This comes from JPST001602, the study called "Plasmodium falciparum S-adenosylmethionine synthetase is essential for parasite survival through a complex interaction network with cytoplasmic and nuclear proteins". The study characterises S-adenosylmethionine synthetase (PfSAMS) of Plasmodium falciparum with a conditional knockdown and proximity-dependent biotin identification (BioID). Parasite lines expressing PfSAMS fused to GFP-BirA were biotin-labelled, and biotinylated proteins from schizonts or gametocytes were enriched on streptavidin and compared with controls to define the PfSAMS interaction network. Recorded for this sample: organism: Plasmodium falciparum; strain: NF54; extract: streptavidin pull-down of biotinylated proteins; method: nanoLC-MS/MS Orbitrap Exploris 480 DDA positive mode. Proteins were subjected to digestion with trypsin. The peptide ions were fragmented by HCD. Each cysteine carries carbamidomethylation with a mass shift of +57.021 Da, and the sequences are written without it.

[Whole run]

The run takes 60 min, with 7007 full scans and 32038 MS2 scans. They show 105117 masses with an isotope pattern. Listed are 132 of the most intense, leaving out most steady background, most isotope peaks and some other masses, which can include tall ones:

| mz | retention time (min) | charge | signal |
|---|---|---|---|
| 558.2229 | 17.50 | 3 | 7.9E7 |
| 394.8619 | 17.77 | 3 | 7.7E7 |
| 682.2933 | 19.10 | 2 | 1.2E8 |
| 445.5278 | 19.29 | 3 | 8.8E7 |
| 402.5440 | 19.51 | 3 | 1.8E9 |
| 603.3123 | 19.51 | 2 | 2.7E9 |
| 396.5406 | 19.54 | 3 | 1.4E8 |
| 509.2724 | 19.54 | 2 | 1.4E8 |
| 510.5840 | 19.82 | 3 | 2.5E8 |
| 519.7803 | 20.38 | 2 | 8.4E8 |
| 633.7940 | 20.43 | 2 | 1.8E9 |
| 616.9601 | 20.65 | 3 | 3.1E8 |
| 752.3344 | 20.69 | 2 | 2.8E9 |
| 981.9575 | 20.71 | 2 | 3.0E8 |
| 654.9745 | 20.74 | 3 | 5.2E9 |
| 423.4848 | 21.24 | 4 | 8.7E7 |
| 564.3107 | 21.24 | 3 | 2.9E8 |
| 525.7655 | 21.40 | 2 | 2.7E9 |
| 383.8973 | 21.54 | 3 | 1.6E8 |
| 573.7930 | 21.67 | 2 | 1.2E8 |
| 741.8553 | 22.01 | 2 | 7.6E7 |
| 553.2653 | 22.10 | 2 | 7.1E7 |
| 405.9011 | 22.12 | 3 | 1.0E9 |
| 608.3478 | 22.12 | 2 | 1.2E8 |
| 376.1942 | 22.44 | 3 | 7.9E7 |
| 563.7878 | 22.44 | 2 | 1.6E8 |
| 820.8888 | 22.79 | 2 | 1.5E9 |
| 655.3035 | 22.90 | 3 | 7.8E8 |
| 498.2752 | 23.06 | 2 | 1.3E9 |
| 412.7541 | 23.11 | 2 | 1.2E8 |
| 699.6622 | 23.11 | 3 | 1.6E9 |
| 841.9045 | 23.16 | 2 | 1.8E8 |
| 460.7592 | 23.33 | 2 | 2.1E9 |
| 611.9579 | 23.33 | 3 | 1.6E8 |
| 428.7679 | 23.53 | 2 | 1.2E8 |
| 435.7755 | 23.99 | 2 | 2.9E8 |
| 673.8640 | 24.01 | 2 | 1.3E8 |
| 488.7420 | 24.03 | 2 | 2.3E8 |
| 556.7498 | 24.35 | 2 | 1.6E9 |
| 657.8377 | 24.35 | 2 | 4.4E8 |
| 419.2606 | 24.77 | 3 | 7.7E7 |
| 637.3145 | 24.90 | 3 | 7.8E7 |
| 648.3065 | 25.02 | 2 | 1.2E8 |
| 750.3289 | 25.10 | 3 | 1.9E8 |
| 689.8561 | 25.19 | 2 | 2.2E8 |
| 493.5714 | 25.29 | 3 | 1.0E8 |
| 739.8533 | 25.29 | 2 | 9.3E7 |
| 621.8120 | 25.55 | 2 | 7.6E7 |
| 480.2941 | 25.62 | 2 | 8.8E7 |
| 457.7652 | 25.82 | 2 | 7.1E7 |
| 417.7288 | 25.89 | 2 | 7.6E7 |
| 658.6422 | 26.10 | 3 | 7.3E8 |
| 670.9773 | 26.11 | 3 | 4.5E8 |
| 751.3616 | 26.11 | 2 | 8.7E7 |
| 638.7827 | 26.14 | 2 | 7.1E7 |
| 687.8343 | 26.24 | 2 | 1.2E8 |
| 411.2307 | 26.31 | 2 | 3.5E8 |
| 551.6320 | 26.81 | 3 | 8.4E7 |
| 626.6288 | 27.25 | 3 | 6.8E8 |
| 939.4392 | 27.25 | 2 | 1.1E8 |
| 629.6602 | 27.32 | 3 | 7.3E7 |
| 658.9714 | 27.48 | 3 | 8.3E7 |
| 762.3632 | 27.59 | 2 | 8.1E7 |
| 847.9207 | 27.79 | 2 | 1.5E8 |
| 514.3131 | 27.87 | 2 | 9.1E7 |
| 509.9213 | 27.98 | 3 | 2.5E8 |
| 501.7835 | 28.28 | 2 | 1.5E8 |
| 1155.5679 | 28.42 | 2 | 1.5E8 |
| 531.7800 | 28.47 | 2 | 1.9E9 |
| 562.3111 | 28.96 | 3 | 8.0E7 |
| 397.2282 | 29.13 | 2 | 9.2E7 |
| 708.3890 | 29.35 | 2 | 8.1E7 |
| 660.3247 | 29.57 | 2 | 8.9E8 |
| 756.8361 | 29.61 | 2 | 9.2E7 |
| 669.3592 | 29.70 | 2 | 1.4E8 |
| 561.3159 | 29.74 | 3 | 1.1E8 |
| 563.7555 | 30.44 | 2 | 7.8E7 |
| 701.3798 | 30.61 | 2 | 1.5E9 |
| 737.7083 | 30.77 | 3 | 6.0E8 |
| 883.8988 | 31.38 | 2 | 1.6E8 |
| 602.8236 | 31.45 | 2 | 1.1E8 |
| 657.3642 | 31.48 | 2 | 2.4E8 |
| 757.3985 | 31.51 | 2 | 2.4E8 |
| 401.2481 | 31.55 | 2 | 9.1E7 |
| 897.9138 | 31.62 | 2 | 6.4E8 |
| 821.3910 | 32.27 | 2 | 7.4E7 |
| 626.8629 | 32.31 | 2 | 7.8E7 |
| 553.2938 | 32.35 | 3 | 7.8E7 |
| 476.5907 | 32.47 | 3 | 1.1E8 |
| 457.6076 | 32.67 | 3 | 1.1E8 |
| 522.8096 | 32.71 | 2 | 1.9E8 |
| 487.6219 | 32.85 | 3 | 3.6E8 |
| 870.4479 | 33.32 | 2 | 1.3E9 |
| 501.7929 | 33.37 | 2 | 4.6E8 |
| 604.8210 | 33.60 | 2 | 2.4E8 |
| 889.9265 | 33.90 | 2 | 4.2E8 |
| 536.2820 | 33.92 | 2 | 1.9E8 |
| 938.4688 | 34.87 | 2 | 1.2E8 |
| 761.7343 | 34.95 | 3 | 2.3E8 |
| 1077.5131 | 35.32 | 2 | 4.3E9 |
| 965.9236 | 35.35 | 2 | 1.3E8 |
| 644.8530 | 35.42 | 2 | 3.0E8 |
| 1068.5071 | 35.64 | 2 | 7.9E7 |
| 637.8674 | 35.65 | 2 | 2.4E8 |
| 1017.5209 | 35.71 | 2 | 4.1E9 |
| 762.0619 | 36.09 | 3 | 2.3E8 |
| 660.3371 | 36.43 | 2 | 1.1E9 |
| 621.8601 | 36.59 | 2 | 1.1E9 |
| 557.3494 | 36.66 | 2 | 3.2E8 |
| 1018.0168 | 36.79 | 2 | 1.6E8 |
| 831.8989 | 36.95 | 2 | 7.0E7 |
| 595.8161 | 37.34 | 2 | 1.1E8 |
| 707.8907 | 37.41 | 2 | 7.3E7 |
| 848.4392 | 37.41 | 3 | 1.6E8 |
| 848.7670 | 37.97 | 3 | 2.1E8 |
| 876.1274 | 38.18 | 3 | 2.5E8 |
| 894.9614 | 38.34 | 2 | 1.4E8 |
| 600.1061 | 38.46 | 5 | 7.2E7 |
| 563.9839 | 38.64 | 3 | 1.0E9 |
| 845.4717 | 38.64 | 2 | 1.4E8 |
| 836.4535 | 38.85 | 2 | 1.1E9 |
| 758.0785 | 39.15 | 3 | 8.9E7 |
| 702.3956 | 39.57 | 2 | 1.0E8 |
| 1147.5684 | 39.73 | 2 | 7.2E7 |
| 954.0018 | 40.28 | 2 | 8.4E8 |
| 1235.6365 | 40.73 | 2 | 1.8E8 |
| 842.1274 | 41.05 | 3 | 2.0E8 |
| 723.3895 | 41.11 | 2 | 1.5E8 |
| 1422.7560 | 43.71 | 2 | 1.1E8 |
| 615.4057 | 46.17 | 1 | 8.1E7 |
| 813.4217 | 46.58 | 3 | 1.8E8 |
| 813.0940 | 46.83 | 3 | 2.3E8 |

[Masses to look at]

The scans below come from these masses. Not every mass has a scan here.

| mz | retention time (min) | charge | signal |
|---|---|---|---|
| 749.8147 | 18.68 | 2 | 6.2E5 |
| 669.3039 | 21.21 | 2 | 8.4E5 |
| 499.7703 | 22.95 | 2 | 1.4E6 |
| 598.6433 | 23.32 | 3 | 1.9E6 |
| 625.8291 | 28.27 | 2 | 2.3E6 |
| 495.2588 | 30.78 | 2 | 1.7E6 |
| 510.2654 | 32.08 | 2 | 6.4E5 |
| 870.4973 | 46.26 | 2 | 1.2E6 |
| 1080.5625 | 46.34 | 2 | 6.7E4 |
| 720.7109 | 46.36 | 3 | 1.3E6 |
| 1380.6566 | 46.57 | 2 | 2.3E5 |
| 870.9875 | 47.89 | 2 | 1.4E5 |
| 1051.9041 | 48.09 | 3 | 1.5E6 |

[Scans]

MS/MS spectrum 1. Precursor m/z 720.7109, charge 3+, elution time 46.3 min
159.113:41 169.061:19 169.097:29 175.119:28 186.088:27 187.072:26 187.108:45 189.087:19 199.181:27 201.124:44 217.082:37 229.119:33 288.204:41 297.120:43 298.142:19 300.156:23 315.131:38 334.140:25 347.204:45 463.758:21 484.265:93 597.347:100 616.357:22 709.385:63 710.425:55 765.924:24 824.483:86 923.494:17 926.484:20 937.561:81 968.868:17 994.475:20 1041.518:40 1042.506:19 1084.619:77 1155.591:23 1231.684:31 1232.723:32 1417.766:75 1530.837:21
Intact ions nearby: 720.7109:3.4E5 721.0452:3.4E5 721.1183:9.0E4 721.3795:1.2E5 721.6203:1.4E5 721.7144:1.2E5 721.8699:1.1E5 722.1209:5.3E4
Peak labels: 175.119 (y(1) +R), 347.204 (y(3) +TA), 484.265 (y(4) +H), 597.347 (y(5) +I), 710.425 (y(6) +I), 824.483 (y(7) +N), 937.561 (y(8) +L), 1084.619 (y(9) +F), 1231.684 (y(10) +F), 616.357 (y(10)^2), 1417.766 (y(12) +GE), 709.385 (y(12)^2), 1530.837 (y(13) +I), 765.924 (y(13)^2), 187.108 (b(2) +VS), 169.097 (b(2)-18), 298.142 (b(3)-18), 159.113 (a(2)), 169.061 (int(EG-18)), 186.088 (int(GQ)), 187.072 (int(EG)), 189.087 (int(SE-28)), 217.082 (int(SE)), 297.120 (int(EGQ-18)), 300.156 (int(EIG)), 315.131 (int(EGQ)), 334.140 (int(GEF))
Candidate: VSEGQEIGEFFLNIIHTAR
Certainty: confident
Lower-ranked matches: n/a

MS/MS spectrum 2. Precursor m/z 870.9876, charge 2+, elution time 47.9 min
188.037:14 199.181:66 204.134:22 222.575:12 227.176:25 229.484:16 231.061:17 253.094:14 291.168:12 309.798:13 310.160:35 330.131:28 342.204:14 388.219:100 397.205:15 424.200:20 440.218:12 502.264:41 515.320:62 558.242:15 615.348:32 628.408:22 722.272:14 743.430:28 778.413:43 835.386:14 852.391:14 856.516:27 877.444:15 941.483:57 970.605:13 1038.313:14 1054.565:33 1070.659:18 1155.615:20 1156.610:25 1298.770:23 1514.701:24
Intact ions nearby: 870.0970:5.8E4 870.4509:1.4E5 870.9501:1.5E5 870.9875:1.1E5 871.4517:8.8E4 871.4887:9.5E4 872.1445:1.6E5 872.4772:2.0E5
Peak labels: 515.320 (y(5)), 628.408 (y(6) +L), 743.430 (y(7) +D), 856.516 (y(8) +I), 1070.659 (y(10) +TL), 1298.770 (y(12) +DL), 231.061 (b(2) +N(deam)D), 330.131 (b(3) +V), 558.242 (b(5) +LD), 342.204 (int(LDL))
Candidate: N(deam)DVLDLTLIDLPGLTK
Certainty: confident
Lower-ranked matches: n/a

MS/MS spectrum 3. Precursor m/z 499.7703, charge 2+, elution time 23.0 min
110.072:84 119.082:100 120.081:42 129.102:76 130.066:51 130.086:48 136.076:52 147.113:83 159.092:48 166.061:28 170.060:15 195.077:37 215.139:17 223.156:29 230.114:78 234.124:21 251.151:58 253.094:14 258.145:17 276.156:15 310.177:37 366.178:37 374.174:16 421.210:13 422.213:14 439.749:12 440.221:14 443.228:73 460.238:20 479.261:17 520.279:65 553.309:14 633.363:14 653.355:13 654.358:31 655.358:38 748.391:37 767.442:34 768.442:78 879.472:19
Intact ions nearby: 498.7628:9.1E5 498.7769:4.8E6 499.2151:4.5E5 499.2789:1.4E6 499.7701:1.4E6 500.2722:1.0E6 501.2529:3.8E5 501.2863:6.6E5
Peak labels: 147.113 (y(1) +K), 276.156 (y(2) +E), 520.279 (y(4) +PF), 633.363 (y(5) +I), 748.391 (y(6) +D), 443.228 (y(7)^2 +H), 251.151 (b(2) +LH), 366.178 (b(3) +D), 479.261 (b(4) +I), 129.102 (y(1)-18), 130.086 (y(1)-17), 258.145 (y(2)-18), 223.156 (a(2)), 253.094 (int(HD)), 374.174 (int(PFE)), 110.072 (immonium H), 120.081 (immonium F)
Candidate: LHDIPFEK
Certainty: confident
Lower-ranked matches: n/a

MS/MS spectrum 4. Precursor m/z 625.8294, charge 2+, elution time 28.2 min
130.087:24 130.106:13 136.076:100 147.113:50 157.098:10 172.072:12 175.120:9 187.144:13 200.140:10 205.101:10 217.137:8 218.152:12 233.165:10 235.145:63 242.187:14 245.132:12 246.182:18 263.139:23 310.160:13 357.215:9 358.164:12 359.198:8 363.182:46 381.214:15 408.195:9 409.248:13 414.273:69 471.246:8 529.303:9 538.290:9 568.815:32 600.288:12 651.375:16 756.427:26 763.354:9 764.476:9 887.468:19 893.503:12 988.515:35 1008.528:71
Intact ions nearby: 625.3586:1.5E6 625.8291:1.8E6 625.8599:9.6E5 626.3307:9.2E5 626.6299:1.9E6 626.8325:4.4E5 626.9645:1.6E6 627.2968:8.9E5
Peak labels: 147.113 (y(1) +K), 246.182 (y(2) +V), 414.273 (y(4) +PA), 529.303 (y(5) +D), 756.427 (y(7) +NL), 887.468 (y(8) +M), 988.515 (y(9) +T), 263.139 (b(2) +VY), 130.087 (y(1)-17), 245.132 (b(2)-18), 235.145 (a(2)), 136.076 (immonium Y)
Candidate: VYTMNLDPAVK
Certainty: confident
Lower-ranked matches: n/a
Likely interfering peptide: LKDEILEYVK, charge 2, m/z 625.36; its peaks: 242.187 (b(2)), 357.215 (b(3)), 409.248 (y(3)), 538.290 (y(4)), 651.375 (y(5)), 893.503 (y(7)), 1008.528 (y(8))

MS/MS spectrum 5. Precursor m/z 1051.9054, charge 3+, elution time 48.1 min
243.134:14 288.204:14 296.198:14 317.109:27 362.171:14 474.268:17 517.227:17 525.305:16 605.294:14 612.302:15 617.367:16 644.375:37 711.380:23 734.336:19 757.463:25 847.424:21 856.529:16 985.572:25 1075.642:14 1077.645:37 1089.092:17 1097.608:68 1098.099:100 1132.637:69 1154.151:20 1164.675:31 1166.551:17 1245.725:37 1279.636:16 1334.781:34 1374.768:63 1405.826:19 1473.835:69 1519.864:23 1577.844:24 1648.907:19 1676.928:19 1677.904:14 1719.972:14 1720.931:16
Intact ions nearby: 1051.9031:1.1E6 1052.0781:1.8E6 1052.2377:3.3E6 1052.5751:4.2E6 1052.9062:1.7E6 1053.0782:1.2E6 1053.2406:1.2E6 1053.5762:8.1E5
Peak labels: 288.204 (y(2) +LR), 617.367 (y(5) +VTE), 1077.645 (y(9)), 1164.675 (y(10) +S), 1334.781 (y(12) +GL), 1405.826 (y(13) +A), 1519.864 (y(14) +N), 1648.907 (y(15) +E), 1097.608 (y(20)^2), 1154.151 (y(21)^2 +I), 605.294 (b(6)), 734.336 (b(7) +E), 847.424 (b(8) +L), 1089.092 (y(20)-17^2), 362.171 (int(PYT))
Candidate: AFSDALELIPYTLAENAGLSPLHIVTELR
Certainty: probable
Lower-ranked matches: n/a

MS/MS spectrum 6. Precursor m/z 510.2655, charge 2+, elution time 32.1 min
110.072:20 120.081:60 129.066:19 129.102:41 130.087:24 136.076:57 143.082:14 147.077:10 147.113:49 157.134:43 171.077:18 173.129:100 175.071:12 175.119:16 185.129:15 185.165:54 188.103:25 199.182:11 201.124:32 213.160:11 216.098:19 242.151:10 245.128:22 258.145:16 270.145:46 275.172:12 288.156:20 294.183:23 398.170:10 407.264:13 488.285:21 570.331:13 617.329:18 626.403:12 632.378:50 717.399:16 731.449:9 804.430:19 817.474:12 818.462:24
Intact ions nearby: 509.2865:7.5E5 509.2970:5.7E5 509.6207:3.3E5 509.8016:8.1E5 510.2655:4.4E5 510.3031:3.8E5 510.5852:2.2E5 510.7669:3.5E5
Peak labels: 147.113 (y(1) +K), 294.183 (y(2) +F), 407.264 (y(3) +L), 570.331 (y(4) +Y), 717.399 (y(5) +F), 804.430 (y(6) +S), 216.098 (b(2) +NT), 129.102 (y(1)-18), 130.087 (y(1)-17), 188.103 (a(2)), 398.170 (int(SFY)), 120.081 (immonium F), 136.076 (immonium Y)
Candidate: NTSFYLFK
Certainty: confident
Lower-ranked matches: n/a

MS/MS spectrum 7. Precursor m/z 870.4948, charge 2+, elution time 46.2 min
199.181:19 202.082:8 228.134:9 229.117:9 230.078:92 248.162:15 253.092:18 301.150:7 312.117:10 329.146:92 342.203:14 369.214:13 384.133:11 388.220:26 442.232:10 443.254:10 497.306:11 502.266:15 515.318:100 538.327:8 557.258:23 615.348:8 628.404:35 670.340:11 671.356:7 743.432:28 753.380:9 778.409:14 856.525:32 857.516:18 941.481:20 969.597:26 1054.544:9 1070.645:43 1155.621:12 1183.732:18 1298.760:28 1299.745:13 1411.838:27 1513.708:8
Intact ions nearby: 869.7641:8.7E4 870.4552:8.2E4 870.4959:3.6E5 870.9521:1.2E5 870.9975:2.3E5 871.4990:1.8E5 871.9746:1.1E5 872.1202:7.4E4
Against scan 2, the neutral mass is about 0.99 Da lighter. Recurring here: that scan's y(5), y(6), y(7), y(8), y(10) and y(12). Shifted by that mass: that scan's b(2) to 230.078, b(3) to 329.146, b(5) to 557.258.
Peak labels: 248.162 (y(2) +TK), 515.318 (y(5) +PGL), 628.404 (y(6) +L), 743.432 (y(7) +D), 856.525 (y(8) +I), 969.597 (y(9) +L), 1070.645 (y(10) +T), 1183.732 (y(11) +L), 1298.760 (y(12) +D), 1411.838 (y(13) +L), 230.078 (b(2) +ND), 329.146 (b(3) +V), 442.232 (b(4) +L), 557.258 (b(5) +D), 670.340 (b(6) +L), 497.306 (y(5)-18), 312.117 (b(3)-17), 753.380 (b(7)-18), 202.082 (a(2)), 301.150 (a(3)), 229.117 (int(LD)), 369.214 (int(PGLT)), 443.254 (int(LDLT))
Candidate: NDVLDLTLIDLPGLTK
Certainty: confident
Lower-ranked matches: n/a
Likely interfering peptide: LLDNETLYYLNPSGK, charge 2, m/z 870.45; its peaks: 342.203 (b(3)), 388.220 (y(4)), 502.266 (y(5)), 615.348 (y(6)), 778.409 (y(7)), 941.481 (y(8))

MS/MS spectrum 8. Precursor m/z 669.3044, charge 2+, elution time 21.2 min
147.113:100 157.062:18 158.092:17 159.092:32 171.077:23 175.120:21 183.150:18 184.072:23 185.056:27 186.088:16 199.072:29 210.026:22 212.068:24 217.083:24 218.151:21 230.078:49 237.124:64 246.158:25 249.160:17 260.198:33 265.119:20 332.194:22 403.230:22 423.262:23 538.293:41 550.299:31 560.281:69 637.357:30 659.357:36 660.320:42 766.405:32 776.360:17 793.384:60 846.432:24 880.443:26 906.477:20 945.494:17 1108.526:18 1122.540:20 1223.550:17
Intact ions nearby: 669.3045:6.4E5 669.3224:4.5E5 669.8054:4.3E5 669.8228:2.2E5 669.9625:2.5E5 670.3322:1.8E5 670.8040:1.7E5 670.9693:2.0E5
Peak labels: 147.113 (y(1) +K), 260.198 (y(2) +I), 423.262 (y(3) +Y), 538.293 (y(4) +D), 637.357 (y(5) +V), 766.405 (y(6) +E), 880.443 (y(7) +N), 1108.526 (y(9) +NN), 1223.550 (y(10) +N(deam)), 230.078 (b(2) +NN(deam)), 212.068 (b(2)-18)
Candidate: NN(deam)NNNEVDYIK
Certainty: likely
Lower-ranked matches: N(deam)NNNNEVDYIK (unlikely)

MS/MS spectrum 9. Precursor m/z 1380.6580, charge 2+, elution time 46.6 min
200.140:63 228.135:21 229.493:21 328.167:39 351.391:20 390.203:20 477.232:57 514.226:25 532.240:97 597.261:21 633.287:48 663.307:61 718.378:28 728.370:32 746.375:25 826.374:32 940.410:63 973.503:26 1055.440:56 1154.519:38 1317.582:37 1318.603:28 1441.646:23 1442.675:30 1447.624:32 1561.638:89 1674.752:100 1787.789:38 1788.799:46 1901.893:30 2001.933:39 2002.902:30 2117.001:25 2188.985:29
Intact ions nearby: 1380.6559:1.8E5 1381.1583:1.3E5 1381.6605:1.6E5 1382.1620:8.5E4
Peak labels: 390.203 (y(3) +ENK), 477.232 (y(4) +S), 663.307 (y(5) +W), 826.374 (y(6) +Y), 940.410 (y(7) +N), 1055.440 (y(8) +D), 1154.519 (y(9) +V), 1317.582 (y(10) +Y), 1561.638 (y(12) +DE), 1674.752 (y(13) +I), 1787.789 (y(14) +I), 2001.933 (y(16) +TL), 2117.001 (y(17) +D), 228.135 (b(2) +NL), 973.503 (b(9)), 200.140 (a(2)), 532.240 (int(PTFAD)), 633.287 (int(PTFADT)), 1788.799 (y(14) isotope)
Candidate: NLPTFADTLIIDEYVDNYWSENK
Certainty: confident
Lower-ranked matches: n/a

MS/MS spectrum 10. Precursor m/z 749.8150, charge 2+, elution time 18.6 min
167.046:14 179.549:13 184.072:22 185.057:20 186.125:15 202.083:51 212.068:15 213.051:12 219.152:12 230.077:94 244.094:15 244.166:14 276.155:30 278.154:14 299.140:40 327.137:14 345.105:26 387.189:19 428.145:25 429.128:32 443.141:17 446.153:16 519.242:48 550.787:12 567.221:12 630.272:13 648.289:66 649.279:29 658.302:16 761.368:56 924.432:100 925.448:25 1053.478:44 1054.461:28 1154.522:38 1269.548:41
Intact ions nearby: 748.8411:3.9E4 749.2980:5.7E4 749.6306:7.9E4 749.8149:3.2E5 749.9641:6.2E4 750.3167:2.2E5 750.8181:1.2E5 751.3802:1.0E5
Peak labels: 276.155 (y(2) +EK), 519.242 (y(4) +NE), 648.289 (y(5) +E), 761.368 (y(6) +I), 924.432 (y(7) +Y), 1053.478 (y(8) +E), 1154.522 (y(9) +T), 1269.548 (y(10) +D), 230.077 (b(2) +ND), 345.105 (b(3) +D), 446.153 (b(4) +T), 387.189 (y(3)-18), 630.272 (y(5)-18), 212.068 (b(2)-18), 213.051 (b(2)-17), 428.145 (b(4)-18), 429.128 (b(4)-17), 202.083 (a(2)), 244.094 (int(EN))
Candidate: NDDTEYIENEEK
Certainty: confident
Lower-ranked matches: n/a

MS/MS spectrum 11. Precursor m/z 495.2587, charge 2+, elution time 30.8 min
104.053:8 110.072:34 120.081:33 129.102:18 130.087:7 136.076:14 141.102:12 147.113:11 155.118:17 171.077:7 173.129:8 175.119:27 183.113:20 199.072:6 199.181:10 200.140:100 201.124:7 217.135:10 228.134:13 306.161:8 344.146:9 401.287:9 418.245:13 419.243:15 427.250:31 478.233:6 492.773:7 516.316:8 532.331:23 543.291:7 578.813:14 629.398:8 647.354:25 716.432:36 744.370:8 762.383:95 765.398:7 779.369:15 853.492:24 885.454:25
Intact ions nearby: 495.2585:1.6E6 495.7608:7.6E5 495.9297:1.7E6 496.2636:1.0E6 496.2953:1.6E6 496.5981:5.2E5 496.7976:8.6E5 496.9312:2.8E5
Peak labels: 175.119 (y(1) +R), 306.161 (y(2) +M), 419.243 (y(3) +L), 532.331 (y(4) +I), 647.354 (y(5) +D), 762.383 (y(6) +D), 228.134 (b(2) +NI), 744.370 (y(6)-18), 200.140 (a(2)), 344.146 (int(IDD)), 104.053 (immonium M)
Candidate: NIDDILMR
Certainty: confident
Lower-ranked matches: n/a
Likely interfering peptide: ESLATMHSLDIIR, charge 3, m/z 495.93; its peaks: 401.287 (y(3)), 516.316 (y(4)), 629.398 (y(5)), 716.432 (y(6)), 853.492 (y(7))

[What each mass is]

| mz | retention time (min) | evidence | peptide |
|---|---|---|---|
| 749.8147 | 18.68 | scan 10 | NDDTEYIENEEK |
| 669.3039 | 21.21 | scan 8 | NN(deam)NNNEVDYIK (site uncertain) |
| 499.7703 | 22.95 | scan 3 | LHDIPFEK |
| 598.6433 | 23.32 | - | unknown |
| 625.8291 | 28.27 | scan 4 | VYTMNLDPAVK |
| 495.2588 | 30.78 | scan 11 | NIDDILMR |
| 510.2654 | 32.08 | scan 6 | NTSFYLFK |
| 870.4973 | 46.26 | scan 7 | NDVLDLTLIDLPGLTK |
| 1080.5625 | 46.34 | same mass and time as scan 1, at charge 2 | VSEGQEIGEFFLNIIHTAR |
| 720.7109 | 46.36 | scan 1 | VSEGQEIGEFFLNIIHTAR |
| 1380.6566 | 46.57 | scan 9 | NLPTFADTLIIDEYVDNYWSENK |
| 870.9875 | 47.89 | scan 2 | N(deam)DVLDLTLIDLPGLTK |
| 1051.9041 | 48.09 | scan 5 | AFSDALELIPYTLAENAGLSPLHIVTELR |